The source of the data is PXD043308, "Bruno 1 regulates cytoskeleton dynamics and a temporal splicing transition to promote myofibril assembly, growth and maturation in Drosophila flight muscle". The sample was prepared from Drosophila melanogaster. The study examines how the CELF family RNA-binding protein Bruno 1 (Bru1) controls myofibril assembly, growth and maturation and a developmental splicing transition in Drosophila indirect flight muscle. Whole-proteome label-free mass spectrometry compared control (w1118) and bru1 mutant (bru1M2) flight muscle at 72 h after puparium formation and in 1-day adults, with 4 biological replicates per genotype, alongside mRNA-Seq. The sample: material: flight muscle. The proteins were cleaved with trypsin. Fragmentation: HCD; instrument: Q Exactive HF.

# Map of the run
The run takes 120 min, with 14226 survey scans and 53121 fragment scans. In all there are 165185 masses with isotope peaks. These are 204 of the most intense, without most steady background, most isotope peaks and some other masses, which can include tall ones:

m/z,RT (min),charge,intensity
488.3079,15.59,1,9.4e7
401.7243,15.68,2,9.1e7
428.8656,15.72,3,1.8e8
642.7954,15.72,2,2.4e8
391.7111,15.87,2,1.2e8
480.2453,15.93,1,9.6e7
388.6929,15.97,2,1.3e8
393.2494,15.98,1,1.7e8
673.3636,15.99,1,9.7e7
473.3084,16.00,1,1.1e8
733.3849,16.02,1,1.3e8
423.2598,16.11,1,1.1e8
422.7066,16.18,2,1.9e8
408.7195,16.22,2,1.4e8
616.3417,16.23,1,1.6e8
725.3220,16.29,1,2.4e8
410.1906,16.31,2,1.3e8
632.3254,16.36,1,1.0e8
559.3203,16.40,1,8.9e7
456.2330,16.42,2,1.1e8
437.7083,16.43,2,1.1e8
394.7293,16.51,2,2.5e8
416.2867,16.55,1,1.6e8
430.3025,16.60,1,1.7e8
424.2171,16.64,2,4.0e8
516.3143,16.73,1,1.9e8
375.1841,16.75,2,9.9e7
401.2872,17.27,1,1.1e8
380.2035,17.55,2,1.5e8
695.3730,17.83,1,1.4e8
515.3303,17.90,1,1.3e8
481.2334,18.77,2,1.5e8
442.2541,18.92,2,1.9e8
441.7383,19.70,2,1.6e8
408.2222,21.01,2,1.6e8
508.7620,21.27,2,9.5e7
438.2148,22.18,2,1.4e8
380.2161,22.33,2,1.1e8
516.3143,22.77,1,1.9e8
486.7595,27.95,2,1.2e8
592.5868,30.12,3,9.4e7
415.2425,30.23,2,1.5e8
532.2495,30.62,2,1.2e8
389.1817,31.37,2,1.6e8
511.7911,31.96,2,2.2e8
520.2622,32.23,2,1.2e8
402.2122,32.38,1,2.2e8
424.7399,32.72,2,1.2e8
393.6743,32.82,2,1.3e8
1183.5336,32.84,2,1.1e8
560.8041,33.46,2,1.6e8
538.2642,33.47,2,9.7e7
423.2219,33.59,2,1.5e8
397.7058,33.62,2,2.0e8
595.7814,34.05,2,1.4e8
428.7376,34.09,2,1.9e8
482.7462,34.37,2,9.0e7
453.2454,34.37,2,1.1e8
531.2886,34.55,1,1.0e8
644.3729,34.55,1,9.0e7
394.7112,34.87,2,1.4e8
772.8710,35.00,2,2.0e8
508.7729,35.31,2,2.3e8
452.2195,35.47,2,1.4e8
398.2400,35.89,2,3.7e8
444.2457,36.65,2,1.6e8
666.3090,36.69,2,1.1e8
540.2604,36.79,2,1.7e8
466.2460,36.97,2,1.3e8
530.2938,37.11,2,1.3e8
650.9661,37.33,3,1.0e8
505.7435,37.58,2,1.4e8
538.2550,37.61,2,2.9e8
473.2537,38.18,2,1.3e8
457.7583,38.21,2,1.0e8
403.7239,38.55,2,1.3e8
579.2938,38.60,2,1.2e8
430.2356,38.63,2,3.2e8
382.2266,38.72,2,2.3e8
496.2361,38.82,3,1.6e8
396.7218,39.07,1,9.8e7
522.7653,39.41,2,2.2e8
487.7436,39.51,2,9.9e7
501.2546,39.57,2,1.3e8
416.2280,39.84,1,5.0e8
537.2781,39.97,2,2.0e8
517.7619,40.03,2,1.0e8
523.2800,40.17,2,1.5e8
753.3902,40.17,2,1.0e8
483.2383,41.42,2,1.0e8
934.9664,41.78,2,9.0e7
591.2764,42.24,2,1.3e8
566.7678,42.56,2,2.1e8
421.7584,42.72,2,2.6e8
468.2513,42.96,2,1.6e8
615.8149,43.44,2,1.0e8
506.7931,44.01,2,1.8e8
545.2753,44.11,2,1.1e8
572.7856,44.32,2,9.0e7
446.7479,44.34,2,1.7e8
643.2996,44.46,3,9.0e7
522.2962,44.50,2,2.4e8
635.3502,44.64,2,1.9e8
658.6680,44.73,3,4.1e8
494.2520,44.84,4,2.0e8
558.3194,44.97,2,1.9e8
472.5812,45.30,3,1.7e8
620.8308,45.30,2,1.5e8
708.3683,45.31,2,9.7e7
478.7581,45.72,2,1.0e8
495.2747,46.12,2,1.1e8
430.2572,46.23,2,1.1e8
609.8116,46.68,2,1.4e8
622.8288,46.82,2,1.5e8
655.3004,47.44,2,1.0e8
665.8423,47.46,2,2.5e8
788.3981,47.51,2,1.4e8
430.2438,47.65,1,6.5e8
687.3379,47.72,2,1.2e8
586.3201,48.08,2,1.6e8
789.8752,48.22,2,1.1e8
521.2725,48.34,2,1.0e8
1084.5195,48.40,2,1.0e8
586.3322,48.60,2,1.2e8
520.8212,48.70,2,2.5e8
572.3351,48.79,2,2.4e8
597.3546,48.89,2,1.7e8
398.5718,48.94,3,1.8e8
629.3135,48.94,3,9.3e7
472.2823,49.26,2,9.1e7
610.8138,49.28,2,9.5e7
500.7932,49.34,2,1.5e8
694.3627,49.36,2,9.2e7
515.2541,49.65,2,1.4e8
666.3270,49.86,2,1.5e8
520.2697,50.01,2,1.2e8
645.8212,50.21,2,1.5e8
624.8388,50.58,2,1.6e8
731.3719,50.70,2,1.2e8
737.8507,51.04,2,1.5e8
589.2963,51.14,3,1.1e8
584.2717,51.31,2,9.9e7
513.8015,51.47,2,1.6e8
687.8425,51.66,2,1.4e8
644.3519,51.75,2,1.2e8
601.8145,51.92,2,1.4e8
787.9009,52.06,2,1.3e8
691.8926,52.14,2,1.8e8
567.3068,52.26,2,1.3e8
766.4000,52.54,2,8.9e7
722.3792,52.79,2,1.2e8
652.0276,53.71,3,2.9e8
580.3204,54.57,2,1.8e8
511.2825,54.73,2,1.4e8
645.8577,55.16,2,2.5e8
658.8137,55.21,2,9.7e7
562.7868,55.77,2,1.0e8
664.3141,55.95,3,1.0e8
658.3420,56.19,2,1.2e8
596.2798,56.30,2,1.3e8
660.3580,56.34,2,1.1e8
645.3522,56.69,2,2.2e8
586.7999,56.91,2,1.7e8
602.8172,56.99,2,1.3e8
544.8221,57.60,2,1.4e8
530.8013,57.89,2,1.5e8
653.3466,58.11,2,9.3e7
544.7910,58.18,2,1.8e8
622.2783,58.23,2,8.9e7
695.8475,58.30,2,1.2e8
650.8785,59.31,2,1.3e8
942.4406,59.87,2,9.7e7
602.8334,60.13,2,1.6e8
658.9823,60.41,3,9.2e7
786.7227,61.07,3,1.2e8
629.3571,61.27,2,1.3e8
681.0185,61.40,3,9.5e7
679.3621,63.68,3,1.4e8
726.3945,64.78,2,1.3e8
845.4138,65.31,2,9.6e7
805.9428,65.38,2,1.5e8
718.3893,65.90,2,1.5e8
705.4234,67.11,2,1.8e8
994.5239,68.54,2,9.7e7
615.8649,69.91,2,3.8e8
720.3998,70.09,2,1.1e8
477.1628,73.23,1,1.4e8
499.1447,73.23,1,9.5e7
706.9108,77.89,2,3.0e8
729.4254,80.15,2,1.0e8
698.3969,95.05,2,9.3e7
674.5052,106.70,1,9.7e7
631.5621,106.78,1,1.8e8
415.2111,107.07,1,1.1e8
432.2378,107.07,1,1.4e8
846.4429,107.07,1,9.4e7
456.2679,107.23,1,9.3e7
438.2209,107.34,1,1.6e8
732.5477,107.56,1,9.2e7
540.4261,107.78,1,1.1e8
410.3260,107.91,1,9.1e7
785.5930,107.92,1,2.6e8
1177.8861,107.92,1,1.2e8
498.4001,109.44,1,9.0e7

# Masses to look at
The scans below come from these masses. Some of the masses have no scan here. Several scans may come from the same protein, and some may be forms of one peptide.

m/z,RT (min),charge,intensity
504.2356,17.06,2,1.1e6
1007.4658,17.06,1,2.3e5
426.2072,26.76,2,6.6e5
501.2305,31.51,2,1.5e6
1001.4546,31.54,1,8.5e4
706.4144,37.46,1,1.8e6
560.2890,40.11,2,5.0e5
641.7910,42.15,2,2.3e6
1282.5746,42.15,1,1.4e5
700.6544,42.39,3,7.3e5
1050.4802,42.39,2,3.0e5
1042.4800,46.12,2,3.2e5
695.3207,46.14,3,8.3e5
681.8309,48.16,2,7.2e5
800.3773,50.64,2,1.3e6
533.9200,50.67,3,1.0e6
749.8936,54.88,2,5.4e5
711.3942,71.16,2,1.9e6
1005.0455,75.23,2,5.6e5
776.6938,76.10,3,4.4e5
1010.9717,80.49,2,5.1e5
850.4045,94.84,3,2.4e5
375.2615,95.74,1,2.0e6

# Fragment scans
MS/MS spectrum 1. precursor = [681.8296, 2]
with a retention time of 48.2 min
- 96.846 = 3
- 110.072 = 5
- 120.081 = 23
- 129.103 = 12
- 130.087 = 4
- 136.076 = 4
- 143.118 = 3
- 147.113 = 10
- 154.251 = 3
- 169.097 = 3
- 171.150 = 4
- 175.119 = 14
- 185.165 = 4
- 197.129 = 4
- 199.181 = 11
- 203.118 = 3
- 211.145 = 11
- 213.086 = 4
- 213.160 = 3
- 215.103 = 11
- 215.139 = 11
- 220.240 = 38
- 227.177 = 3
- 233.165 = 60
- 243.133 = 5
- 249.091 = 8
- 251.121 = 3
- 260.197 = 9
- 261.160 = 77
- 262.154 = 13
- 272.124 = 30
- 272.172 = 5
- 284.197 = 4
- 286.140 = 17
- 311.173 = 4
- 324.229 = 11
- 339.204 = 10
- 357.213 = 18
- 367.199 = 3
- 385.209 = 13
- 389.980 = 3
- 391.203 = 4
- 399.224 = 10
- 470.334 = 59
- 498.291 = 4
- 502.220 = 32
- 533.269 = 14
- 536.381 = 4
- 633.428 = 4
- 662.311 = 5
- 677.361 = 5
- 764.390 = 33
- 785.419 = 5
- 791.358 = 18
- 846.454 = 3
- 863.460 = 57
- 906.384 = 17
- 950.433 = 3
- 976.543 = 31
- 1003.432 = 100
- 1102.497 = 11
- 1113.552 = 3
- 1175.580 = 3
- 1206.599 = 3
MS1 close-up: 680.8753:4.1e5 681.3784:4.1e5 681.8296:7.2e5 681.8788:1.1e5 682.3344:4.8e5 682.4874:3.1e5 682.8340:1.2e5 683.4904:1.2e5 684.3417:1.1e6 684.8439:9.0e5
Fragment assignments:
y1	175.119
y2	262.154
y5	533.269
y6	662.311
y7	791.358
y8	906.384
y9	1003.432
y9 2+	502.220
y10	1102.497
b2	261.160
a2	233.165
int(VP)	197.129
int(PD)	213.086
int(EAA)	272.124
immonium F	120.081
Best match: IFVPDEEAAESR
Certainty: very strong, 99%
Protein: Uncharacterized protein, isoform A (Dmel\CG13627, Q9VC50)

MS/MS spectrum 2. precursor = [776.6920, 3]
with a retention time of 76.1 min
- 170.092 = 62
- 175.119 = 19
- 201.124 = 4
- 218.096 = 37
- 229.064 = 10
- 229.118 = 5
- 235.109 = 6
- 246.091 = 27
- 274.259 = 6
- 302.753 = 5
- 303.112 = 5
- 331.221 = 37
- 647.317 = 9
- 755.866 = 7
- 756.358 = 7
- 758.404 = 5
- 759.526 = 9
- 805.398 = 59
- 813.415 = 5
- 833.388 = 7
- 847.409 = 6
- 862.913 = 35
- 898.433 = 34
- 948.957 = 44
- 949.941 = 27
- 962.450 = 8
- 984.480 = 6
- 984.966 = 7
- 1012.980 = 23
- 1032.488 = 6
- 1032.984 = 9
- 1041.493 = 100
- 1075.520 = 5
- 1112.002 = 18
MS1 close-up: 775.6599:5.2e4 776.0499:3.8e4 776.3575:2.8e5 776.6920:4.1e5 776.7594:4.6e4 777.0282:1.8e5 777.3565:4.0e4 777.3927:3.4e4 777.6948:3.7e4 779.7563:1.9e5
Fragment assignments:
y1	175.119
y2	331.221
y12 2+	755.866
y13 2+	805.398
y14 2+	862.913
y15 2+	898.433
y16 2+	948.957
y17 2+	984.480
y18 2+	1012.980
y19 2+	1041.493
b2	246.091
b3	303.112
y7-NH3	847.409
y19-H2O 2+	1032.488
y19-NH3 2+	1032.984
b2-NH3	229.064
a2	218.096
Best match: NMGGATADVMC[Carbamidomethyl]EILAFEADRR selected as M+1
Certainty: very strong, 99%
Protein: V-type proton ATPase subunit d 1 (VhaAC39-1, Q9W4P5)

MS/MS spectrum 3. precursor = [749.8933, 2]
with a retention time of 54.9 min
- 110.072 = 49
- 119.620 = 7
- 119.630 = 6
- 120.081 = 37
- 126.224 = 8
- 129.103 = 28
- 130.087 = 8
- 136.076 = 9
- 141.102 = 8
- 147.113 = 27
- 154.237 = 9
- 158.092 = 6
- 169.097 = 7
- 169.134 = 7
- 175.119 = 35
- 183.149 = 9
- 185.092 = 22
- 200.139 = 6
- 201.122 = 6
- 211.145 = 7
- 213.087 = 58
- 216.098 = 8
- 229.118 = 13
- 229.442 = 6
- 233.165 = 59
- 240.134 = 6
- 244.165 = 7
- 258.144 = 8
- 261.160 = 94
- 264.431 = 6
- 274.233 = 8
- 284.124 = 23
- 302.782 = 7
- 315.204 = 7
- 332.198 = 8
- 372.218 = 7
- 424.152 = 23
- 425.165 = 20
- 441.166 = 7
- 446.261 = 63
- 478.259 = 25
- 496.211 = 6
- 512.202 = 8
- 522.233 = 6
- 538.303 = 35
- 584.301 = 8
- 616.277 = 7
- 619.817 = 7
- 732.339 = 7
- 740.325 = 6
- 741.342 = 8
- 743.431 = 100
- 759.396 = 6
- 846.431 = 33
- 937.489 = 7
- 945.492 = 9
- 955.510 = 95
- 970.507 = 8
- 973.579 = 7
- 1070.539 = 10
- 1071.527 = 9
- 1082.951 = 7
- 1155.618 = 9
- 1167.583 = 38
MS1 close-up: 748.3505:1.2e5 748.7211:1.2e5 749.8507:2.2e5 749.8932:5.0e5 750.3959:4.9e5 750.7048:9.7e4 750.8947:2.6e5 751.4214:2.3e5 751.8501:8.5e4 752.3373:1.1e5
Fragment assignments:
y1	147.113
y4	446.261
y7	743.431
y7 2+	372.218
y9	955.510
y9 2+	478.259
y10	1070.539
y11	1167.583
y11 2+	584.301
y12 2+	619.817
b2	261.160
b3	332.198
y1-H2O	129.103
y1-NH3	130.087
a2	233.165
int(AP-CO)	141.102
int(AP)	169.097
int(LP-CO)	183.149
int(PS)	185.092
int(SL)	201.122
int(LP)	211.145
int(PD)	213.087
int(APD)	284.124
int(PDPD)	425.165
immonium F	120.081
Best match: LFAPDPDPSLPTTK
Certainty: very strong, 99%
Protein: Uncharacterized protein, isoform A (Dmel\CG13627, Q9VC50)

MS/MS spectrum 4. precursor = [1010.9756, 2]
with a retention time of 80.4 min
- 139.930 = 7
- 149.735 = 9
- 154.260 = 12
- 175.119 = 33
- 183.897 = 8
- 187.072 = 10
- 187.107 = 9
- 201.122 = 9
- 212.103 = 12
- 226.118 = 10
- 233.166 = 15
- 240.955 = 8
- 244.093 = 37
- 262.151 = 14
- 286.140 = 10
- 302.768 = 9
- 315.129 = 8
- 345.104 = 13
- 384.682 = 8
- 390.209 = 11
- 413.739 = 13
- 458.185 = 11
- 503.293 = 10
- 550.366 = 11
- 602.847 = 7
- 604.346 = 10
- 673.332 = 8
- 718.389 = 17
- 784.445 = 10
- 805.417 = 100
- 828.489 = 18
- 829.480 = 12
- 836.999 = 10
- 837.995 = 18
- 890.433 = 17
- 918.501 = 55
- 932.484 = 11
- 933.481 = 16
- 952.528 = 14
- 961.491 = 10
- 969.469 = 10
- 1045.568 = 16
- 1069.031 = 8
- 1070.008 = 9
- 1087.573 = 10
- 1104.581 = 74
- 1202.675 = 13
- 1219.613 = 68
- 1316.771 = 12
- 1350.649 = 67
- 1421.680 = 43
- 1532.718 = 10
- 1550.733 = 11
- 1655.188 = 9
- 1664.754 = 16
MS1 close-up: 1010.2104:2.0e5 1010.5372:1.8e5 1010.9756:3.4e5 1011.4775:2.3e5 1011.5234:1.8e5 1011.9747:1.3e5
Fragment assignments:
y1	175.119
y2	262.151
y3	390.209
y4	503.293
y5	604.346
y6	718.389
y7	805.417
y8	918.501
y9	1104.581
y10	1219.613
y11	1350.649
y12	1421.680
y14	1664.754
b2	187.072
b3	244.093
y13-NH3	1532.718
int(LS)	201.122
int(GLD)	286.140
int(DQA)	315.129
Best match: GEGLDQAMDWLSNTLQSR
Certainty: very strong, 99%
Protein: ADP-ribosylation factor-like protein 1 (Arl1, P25160)

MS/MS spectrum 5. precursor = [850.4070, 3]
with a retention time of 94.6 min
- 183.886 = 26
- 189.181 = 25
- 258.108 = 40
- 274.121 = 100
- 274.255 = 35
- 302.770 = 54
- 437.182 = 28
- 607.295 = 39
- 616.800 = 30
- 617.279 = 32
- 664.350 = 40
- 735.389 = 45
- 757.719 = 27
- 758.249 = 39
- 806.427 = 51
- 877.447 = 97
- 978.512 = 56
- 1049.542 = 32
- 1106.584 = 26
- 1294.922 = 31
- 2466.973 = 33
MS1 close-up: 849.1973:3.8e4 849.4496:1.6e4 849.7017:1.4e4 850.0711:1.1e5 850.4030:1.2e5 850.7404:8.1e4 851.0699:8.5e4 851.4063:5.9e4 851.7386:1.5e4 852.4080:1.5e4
Fragment assignments: no ion series assigned
Best match: no peptide assigned

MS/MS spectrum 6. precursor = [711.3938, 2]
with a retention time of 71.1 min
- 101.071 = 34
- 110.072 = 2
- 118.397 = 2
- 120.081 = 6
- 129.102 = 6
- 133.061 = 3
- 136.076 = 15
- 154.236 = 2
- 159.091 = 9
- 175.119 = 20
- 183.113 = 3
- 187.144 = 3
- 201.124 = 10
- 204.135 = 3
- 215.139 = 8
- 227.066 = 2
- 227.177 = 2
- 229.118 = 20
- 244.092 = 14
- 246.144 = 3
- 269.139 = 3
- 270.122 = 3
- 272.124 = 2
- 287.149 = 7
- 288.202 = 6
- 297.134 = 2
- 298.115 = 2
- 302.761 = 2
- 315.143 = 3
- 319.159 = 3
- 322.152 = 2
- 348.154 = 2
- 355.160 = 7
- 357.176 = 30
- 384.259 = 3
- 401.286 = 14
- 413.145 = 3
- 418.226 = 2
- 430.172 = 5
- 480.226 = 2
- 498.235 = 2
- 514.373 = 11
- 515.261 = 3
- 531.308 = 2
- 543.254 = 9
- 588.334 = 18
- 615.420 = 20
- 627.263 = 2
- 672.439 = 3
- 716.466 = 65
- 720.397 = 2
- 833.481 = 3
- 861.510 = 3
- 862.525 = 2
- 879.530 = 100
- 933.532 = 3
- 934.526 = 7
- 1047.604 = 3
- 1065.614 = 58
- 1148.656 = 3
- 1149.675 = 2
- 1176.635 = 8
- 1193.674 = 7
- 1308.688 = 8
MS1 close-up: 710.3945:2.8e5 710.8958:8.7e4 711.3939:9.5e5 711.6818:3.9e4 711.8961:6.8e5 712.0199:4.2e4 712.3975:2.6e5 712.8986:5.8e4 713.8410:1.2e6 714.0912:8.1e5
Fragment assignments:
y1	175.119
y2	288.202
y3	401.286
y4	514.373
y5	615.420
y6	716.466
y7	879.530
y8	1065.614
y9	1193.674
y10	1308.688
b2	229.118
b3	357.176
b4	543.254
y3-NH3	384.259
y7-H2O	861.510
y8-H2O	1047.604
y9-NH3	1176.635
y9-H2O 2+	588.334
a2	201.124
a4	515.261
int(TI-CO)	187.144
int(TI)	215.139
int(IL)	227.177
int(DQ)	244.092
int(QW-CO)	287.149
int(QW)	315.143
int(DQW)	430.172
immonium Q	101.071
immonium Y	136.076
immonium W	159.091
Best match: LDQWYTTILLR
Certainty: very strong, 99%
Protein: Alpha-soluble NSF attachment protein (alphaSnap, Q23983)

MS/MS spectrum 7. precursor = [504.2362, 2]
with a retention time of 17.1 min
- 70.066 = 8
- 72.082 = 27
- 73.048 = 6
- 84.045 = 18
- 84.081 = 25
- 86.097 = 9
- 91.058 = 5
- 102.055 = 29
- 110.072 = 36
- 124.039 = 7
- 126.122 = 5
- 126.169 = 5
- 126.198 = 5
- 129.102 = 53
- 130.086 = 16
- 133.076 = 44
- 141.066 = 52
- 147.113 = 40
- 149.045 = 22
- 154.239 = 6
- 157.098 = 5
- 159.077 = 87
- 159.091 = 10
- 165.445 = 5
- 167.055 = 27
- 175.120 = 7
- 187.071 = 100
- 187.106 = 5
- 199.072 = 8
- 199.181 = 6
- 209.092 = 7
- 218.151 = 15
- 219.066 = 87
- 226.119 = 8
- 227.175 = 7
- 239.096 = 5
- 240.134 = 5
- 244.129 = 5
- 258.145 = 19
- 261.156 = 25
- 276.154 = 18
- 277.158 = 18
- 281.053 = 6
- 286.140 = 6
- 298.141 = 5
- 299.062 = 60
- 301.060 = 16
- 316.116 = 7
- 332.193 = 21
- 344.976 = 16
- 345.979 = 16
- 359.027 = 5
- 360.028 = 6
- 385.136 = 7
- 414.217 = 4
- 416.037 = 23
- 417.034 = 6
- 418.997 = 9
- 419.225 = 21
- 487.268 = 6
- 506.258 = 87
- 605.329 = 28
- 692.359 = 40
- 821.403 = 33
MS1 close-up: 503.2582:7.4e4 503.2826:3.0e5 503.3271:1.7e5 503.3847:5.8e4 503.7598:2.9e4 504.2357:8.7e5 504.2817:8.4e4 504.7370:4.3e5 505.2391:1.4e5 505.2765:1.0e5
Fragment assignments:
y1	147.113
y2	261.156
y3	332.193
y4	419.225
y5	506.258
y6	605.329
y7	692.359
y8	821.403
b2	187.071
b3	316.116
y1-H2O	129.102
y1-NH3	130.086
y2-NH3	244.129
b4-H2O	385.136
a2	159.077
immonium V	72.082
immonium E-H2O	84.045
immonium K-NH3	84.081
immonium E	102.055
Best match: GEESVSSANK
Certainty: very strong, 99%
Protein: Alpha-soluble NSF attachment protein (alphaSnap, Q23983)

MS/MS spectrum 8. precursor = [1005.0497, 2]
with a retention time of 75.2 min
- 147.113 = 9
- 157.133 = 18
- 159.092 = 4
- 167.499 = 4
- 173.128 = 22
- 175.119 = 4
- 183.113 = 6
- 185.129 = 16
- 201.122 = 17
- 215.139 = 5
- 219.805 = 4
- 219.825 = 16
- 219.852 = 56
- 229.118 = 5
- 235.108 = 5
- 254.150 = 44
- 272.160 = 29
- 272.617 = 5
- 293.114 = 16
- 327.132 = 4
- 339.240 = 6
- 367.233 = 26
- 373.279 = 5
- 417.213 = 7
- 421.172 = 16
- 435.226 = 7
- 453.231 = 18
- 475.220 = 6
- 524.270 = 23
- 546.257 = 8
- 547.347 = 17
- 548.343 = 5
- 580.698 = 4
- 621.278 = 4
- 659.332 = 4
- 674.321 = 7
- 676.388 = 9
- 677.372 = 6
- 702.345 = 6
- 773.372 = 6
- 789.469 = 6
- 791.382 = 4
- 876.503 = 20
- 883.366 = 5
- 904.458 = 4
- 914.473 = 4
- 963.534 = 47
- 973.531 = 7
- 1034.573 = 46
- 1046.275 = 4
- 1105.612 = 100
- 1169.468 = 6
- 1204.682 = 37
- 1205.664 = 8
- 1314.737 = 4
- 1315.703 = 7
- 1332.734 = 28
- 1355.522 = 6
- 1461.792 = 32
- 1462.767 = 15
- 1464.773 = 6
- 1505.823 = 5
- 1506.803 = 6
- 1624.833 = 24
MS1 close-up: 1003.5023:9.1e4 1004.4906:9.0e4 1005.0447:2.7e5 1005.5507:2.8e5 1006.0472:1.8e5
Fragment assignments:
y1	147.113
y3	373.279
y5	547.347
y6	676.388
y7	789.469
y8	876.503
y9	963.534
y10	1034.573
y11	1105.612
y12	1204.682
y13	1332.734
y14	1461.792
y15	1624.833
b2	185.129
b3	272.160
y13-H2O	1314.737
y17-NH3 2+	904.458
b3-H2O	254.150
b4-H2O	367.233
b6-H2O	659.332
b13-H2O	1315.703
a2	157.133
int(IS-CO)	173.128
int(IS-H2O)	183.113
int(IS)	201.122
int(YE)	293.114
int(YEQ)	421.172
Best match: AISIYEQVAASSLESSLLK
Certainty: strong, 90%
Protein: Alpha-soluble NSF attachment protein (alphaSnap, Q23983)

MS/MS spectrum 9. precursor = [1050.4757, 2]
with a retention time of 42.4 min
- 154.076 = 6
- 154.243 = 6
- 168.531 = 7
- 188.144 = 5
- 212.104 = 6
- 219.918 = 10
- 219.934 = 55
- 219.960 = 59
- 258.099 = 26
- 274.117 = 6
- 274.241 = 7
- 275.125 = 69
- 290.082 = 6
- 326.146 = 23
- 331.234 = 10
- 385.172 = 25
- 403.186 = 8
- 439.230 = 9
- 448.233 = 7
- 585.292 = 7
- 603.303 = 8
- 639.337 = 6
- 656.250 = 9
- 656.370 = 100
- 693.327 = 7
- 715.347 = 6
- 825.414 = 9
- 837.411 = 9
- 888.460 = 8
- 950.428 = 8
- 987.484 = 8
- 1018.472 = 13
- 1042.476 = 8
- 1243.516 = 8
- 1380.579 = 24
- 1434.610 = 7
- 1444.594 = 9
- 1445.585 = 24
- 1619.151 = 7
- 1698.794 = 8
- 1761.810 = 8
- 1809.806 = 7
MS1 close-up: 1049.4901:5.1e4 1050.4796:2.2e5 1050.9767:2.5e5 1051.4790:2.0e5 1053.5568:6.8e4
Fragment assignments:
y3	331.234
y6	656.370
y9	987.484
b2	275.125
b3	403.186
b5	603.303
b8	950.428
b12	1444.594
y6-NH3	639.337
b3-H2O	385.172
b5-H2O	585.292
int(PNN)	326.146
int(PNNL)	439.230
Best match: HHQSIAEM[Oxidation]YESDPNNLAK
Certainty: strong, 90%
Protein: Alpha-soluble NSF attachment protein (alphaSnap, Q23983)

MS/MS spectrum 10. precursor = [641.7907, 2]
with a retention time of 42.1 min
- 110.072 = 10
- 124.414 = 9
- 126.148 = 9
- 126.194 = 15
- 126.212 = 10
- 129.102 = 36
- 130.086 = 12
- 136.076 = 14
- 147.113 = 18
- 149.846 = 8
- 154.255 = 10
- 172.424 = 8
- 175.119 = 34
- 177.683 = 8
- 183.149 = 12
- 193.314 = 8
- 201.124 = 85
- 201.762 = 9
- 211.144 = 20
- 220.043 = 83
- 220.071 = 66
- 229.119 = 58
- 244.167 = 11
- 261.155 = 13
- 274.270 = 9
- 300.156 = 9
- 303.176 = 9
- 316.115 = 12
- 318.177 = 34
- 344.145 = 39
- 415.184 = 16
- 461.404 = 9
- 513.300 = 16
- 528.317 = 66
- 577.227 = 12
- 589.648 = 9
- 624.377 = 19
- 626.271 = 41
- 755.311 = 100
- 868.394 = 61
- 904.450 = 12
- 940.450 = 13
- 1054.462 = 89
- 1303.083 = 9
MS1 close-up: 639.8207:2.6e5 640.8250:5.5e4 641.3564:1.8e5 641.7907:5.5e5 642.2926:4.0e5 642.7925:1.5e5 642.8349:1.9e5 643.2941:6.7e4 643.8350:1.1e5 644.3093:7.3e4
Fragment assignments:
y1	175.119
y2	303.176
y4	626.271
y5	755.311
y6	868.394
y8	1054.462
b2	229.119
b3	344.145
b4	415.184
a2	201.124
int(DAI)	300.156
int(EDA)	316.115
immonium Y	136.076
Best match: VEDAIEC[Carbamidomethyl]YQR
Certainty: very strong, 99%
Protein: Alpha-soluble NSF attachment protein (alphaSnap, Q23983)

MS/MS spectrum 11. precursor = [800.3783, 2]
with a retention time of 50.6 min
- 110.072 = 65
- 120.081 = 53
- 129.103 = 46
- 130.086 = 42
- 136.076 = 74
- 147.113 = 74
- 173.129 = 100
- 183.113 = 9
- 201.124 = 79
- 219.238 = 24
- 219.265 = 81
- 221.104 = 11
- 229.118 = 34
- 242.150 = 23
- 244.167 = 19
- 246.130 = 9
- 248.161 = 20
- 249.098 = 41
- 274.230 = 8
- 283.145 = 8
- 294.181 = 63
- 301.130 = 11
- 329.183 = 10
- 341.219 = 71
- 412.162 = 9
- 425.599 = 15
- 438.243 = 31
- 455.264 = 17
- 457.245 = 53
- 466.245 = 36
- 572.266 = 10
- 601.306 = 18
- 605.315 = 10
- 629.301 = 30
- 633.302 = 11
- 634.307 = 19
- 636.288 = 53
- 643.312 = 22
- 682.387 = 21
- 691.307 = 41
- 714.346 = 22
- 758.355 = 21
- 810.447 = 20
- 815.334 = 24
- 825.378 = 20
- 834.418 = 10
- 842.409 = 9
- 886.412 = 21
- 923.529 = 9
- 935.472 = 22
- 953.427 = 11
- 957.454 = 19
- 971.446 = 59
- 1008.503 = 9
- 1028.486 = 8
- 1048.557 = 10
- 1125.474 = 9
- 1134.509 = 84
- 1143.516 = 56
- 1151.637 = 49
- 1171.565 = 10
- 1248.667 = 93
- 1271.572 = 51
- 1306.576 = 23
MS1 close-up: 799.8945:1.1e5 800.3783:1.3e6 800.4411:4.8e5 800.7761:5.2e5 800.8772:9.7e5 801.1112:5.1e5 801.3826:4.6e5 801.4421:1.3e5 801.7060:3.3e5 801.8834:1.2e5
Fragment assignments:
y1	147.113
y2	294.181
y3	457.245
y4	572.266
y5	643.312
y6	714.346
y7	842.409
y8	971.446
y9	1134.509
y10	1271.572
y10 2+	636.288
b2	201.124
b3	329.183
b4	466.245
b5	629.301
b6	758.355
b7	886.412
b8	957.454
b9	1028.486
b10	1143.516
b11	1306.576
y1-H2O	129.103
y1-NH3	130.086
y7-NH3	825.378
y8-H2O	953.427
y11-H2O 2+	691.307
b2-H2O	183.113
a2	173.129
a4	438.243
a5	601.306
int(IQ)	242.150
int(HY)	301.130
immonium H	110.072
immonium F	120.081
immonium Y	136.076
Best match: SIQHYEQAADYFK
Certainty: very strong, 99%
Protein: Alpha-soluble NSF attachment protein (alphaSnap, Q23983)

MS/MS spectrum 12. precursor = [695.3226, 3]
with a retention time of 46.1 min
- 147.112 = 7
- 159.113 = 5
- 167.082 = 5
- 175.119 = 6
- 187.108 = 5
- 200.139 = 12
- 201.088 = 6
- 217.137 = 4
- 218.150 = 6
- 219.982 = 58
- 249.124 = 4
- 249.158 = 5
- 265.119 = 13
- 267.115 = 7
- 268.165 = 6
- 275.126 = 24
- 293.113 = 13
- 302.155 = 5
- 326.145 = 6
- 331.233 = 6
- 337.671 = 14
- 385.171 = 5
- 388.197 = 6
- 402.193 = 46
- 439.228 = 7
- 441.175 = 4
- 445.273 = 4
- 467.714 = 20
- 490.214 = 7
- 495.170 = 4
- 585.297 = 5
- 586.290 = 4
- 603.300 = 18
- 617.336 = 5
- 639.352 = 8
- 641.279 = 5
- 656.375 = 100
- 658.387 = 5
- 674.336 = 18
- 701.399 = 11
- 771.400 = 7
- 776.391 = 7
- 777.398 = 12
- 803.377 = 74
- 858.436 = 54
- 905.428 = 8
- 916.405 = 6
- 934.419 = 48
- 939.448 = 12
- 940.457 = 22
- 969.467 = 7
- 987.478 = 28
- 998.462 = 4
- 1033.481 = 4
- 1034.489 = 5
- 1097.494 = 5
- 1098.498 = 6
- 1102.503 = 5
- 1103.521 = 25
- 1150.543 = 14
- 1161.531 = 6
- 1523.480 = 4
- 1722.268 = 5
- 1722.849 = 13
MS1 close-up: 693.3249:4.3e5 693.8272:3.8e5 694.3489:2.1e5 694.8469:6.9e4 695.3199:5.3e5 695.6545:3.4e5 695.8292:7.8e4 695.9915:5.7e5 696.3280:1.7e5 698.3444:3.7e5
Relative to scan 9, this peptide measures about 15.99 Da lighter. Shared peaks include scan 9's b2, b5, y3, y6 and y9. Shifted by that mass: that scan's b8 to 934.419.
Fragment assignments:
y1	147.112
y2	218.150
y3	331.233
y4	445.273
y6	656.375
y7	771.400
y8	858.436
y9	987.478
y10	1150.543
y16 2+	905.428
b2	275.126
b4	490.214
b5	603.300
b5 2+	302.155
b6	674.336
b6 2+	337.671
b7	803.377
b7 2+	402.193
b8	934.419
b8 2+	467.714
b9	1097.494
y2-H2O	200.139
y6-NH3	639.352
y9-H2O	969.467
b3-H2O	385.171
b5-H2O	585.297
b8-H2O	916.405
int(AE)	201.088
int(YE-CO)	265.119
int(YE)	293.113
int(PNN)	326.145
int(PNNL)	439.228
int(DPNN)	441.175
int(YESD)	495.170
b9 iso1	1098.498
Best match: HHQSIAEMYESDPNNLAK
Certainty: very strong, 99%
Protein: Alpha-soluble NSF attachment protein (alphaSnap, Q23983)

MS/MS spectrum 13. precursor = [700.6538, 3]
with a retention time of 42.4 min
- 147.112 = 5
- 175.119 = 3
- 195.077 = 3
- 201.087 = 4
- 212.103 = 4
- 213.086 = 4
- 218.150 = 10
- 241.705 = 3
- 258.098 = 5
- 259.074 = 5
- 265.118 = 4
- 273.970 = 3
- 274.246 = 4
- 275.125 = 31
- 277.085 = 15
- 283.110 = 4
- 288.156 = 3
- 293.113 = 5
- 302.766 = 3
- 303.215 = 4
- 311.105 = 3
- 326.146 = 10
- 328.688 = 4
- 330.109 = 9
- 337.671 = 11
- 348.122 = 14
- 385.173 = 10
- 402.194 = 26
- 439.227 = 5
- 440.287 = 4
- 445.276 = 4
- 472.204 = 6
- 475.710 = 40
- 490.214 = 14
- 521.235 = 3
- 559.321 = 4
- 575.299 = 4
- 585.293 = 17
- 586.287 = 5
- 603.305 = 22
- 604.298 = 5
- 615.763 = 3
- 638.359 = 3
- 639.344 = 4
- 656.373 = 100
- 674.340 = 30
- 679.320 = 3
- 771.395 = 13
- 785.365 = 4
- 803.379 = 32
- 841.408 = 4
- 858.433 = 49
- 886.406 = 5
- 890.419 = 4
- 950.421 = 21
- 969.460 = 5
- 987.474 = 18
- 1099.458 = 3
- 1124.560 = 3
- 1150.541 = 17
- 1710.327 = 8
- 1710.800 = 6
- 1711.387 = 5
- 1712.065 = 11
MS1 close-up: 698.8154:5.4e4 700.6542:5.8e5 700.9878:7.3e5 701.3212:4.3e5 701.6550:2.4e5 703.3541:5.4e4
Same neutral mass as scan 9, at another charge and at about the same time. The peaks in common include that scan's b2, b5, b8, y6 and y9.
Fragment assignments:
y1	147.112
y2	218.150
y4	445.276
y5	559.321
y6	656.373
y6 2+	328.688
y7	771.395
y8	858.433
y9	987.474
y10	1150.541
b2	275.125
b4	490.214
b5	603.305
b6	674.340
b6 2+	337.671
b7	803.379
b7 2+	402.194
b8	950.421
b8 2+	475.710
y6-NH3	639.344
y8-NH3	841.408
y9-H2O	969.460
b3-H2O	385.173
b4-H2O	472.204
b5-H2O	585.293
b7-H2O	785.365
parent-CH4SO 3+	679.320
int(AE)	201.087
int(PN)	212.103
int(DP)	213.086
int(EM[Oxidation]-H2O)	259.074
int(YE-CO)	265.118
int(EM[Oxidation])	277.085
int(M[Oxidation]Y-CO)	283.110
int(YE)	293.113
int(M[Oxidation]Y)	311.105
int(PNN)	326.146
int(AEM[Oxidation]-H2O)	330.109
int(AEM[Oxidation])	348.122
int(PNNL)	439.227
Best match: HHQSIAEM[Oxidation]YESDPNNLAK
Certainty: very strong, 99%
Protein: Alpha-soluble NSF attachment protein (alphaSnap, Q23983)

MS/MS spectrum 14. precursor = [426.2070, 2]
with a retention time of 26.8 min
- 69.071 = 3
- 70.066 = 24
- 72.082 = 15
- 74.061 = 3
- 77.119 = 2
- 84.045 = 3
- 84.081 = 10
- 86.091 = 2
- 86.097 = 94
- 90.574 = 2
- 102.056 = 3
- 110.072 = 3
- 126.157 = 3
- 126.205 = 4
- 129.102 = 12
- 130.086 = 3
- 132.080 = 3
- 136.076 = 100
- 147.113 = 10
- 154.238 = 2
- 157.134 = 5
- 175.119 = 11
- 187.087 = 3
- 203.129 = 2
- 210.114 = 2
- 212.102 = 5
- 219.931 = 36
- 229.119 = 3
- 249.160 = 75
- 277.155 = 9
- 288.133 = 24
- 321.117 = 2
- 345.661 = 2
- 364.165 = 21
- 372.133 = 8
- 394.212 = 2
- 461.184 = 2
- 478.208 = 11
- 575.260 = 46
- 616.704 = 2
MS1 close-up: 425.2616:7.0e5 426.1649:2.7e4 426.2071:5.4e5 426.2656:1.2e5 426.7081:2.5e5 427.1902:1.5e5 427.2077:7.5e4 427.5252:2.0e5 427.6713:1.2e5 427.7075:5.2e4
Fragment assignments:
y1	147.113
y3	364.165
y4	478.208
y5	575.260
y5 2+	288.133
b2	277.155
y1-H2O	129.102
y1-NH3	130.086
y4-NH3	461.184
a2	249.160
int(PN)	212.102
int(PNC[Carbamidomethyl])	372.133
immonium P	70.066
immonium K-NH3	84.081
immonium L/I	86.097
immonium Y	136.076
Best match: LYPNC[Carbamidomethyl]GK
Certainty: strong, 95%
Protein: V-type proton ATPase subunit d 1 (VhaAC39-1, Q9W4P5)

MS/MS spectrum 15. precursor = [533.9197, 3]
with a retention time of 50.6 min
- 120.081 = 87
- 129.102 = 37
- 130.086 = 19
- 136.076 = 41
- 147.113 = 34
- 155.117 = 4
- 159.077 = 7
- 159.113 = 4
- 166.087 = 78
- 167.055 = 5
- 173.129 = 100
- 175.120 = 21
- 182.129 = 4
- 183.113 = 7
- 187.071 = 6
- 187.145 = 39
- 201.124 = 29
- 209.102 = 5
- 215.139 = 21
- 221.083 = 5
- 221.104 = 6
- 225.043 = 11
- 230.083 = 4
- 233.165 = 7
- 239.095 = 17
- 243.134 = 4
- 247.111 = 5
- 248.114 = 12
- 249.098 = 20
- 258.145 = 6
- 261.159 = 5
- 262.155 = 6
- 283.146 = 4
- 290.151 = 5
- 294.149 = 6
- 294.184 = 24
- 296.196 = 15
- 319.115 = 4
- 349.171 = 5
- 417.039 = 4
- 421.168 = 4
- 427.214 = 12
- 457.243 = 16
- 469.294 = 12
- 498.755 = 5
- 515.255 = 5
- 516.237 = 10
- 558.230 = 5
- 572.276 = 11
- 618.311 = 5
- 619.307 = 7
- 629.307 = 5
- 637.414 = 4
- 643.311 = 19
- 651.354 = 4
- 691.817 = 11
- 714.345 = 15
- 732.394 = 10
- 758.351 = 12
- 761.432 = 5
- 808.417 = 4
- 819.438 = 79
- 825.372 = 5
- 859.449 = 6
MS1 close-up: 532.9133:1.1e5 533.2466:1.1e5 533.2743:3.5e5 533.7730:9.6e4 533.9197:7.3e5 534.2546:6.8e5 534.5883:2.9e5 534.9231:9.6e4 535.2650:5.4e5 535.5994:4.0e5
The same neutral mass as scan 11, at another charge and at about the same time. Recurring here: scan 11's b5, b6, y1, y2, y3, y4, y5 and y6.
Fragment assignments:
y1	147.113
y2	294.184
y3	457.243
y4	572.276
y5	643.311
y6	714.345
b2	201.124
b5	629.307
b6	758.351
y1-H2O	129.102
y1-NH3	130.086
y7-NH3	825.372
y11-NH3 2+	691.817
b2-H2O	183.113
a2	173.129
int(AD-CO)	159.077
int(AD)	187.071
int(QHYE)	558.230
immonium F	120.081
immonium Y	136.076
Best match: SIQHYEQAADYFK
Certainty: very strong, 99%
Protein: Alpha-soluble NSF attachment protein (alphaSnap, Q23983)

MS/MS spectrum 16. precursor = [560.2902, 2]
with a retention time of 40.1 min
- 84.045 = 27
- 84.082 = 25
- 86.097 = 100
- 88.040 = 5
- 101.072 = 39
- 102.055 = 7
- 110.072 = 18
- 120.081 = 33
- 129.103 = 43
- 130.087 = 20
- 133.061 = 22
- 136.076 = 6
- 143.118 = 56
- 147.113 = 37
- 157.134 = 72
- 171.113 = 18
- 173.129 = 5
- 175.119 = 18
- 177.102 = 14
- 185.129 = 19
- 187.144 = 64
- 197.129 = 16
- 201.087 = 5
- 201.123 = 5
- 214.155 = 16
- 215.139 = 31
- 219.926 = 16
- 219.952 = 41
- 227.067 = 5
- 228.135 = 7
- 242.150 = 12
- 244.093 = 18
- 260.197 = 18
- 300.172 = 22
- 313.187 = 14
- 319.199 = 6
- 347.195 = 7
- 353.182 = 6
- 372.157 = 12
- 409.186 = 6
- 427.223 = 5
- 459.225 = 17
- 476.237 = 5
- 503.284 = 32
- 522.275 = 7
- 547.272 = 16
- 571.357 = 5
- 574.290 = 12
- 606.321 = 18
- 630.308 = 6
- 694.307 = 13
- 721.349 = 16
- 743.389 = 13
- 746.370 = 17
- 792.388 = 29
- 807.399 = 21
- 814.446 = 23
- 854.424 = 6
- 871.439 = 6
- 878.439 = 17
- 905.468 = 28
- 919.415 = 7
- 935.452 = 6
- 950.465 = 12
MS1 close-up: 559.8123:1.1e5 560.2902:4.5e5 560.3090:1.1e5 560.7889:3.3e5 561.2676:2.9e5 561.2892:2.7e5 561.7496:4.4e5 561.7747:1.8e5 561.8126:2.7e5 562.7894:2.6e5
Fragment assignments:
y1	147.113
y3	347.195
y4	476.237
y5	547.272
y6	694.307
y7	807.399
y8	935.452
b2	185.129
b3	313.187
y1-H2O	129.103
y1-NH3	130.087
y6-CH4SO	630.308
y7-CH4SO	743.389
y8-H2O 2+	459.225
a2	157.134
immonium E-H2O	84.045
immonium K-NH3	84.082
immonium L/I	86.097
immonium Q	101.072
immonium E	102.055
Best match: ALQLM[Oxidation]AEAEK
Certainty: very strong, 99%
Protein: Alpha-soluble NSF attachment protein (alphaSnap, Q23983)

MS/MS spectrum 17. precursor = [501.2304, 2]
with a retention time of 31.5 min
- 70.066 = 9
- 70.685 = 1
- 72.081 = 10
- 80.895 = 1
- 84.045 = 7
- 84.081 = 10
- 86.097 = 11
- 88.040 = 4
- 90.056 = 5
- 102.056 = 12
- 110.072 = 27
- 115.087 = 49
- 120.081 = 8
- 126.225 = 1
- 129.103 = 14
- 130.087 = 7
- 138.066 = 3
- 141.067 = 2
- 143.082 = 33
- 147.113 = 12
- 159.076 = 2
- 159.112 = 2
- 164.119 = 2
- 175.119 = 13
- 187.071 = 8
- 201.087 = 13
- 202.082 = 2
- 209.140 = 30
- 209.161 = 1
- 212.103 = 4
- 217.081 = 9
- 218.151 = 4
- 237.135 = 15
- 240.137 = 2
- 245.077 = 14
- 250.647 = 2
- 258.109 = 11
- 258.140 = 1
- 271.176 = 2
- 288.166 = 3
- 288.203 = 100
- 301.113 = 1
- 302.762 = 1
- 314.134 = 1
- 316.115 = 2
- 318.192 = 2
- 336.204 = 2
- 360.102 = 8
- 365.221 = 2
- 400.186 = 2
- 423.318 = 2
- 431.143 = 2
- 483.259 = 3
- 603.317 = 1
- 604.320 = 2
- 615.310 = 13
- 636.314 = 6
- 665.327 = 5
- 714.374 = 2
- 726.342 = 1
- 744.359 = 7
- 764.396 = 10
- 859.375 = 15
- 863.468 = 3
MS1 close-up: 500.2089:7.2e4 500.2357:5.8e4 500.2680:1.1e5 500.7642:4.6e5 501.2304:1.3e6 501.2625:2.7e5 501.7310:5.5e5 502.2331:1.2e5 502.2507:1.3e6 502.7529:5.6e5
Fragment assignments:
y1	175.119
y2	288.203
y4 2+	250.647
y5	615.310
y6	744.359
y7	859.375
b2	143.082
b3	258.109
y2-NH3	271.176
y4-NH3	483.259
y6-H2O	726.342
a2	115.087
int(AD-CO)	159.076
int(AD)	187.071
int(DE-CO)	217.081
int(DE)	245.077
int(ADE)	316.115
int(DED)	360.102
int(ADED)	431.143
immonium P	70.066
immonium E-H2O	84.045
immonium L/I	86.097
immonium D	88.040
immonium E	102.056
Best match: AADEDPDLR
Certainty: very strong, 99%
Protein: Alpha-soluble NSF attachment protein (alphaSnap, Q23983)

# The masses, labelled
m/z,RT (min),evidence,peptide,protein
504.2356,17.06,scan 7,GEESVSSANK,alphaSnap
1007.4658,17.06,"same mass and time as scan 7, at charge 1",GEESVSSANK,alphaSnap
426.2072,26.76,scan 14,LYPNC[Carbamidomethyl]GK,VhaAC39-1
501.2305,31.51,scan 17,AADEDPDLR,alphaSnap
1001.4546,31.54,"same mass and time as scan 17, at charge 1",AADEDPDLR,alphaSnap
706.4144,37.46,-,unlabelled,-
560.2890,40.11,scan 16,ALQLM[Oxidation]AEAEK,alphaSnap
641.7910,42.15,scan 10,VEDAIEC[Carbamidomethyl]YQR,alphaSnap
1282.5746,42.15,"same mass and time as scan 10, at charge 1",VEDAIEC[Carbamidomethyl]YQR,alphaSnap
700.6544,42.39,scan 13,HHQSIAEM[Oxidation]YESDPNNLAK,alphaSnap
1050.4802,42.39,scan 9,HHQSIAEM[Oxidation]YESDPNNLAK,alphaSnap
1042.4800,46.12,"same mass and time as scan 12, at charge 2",HHQSIAEMYESDPNNLAK,alphaSnap
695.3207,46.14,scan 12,HHQSIAEMYESDPNNLAK,alphaSnap
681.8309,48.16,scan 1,IFVPDEEAAESR,"Uncharacterized protein, isoform A (Q9VC50)"
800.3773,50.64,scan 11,SIQHYEQAADYFK,alphaSnap
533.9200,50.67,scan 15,SIQHYEQAADYFK,alphaSnap
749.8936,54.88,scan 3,LFAPDPDPSLPTTK,"Uncharacterized protein, isoform A (Q9VC50)"
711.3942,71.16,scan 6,LDQWYTTILLR,alphaSnap
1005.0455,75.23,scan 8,AISIYEQVAASSLESSLLK,alphaSnap
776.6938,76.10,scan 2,NMGGATADVMC[Carbamidomethyl]EILAFEADRR selected as M+1,VhaAC39-1
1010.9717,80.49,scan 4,GEGLDQAMDWLSNTLQSR,Arl1
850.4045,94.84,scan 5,unlabelled,-
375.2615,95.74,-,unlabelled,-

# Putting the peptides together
- Scans 1 and 3: 2 peptides of Uncharacterized protein, isoform A (Dmel\CG13627, Q9VC50). These scans cover residues 276-289 and 634-645 of its 697 residues.
- Scans 2 and 14: 2 peptides of V-type proton ATPase subunit d 1 (VhaAC39-1, Q9W4P5). These scans cover residues 198-218 and 239-245 of its 350 residues.
- Scans 6, 7, 8, 9, 10, 11, 12, 13, 15, 16 and 17: 8 peptides of Alpha-soluble NSF attachment protein (alphaSnap, Q23983). These scans cover residues 8-17, 36-45, 121-161, 179-197, 270-280 and 284-292 of its 292 residues.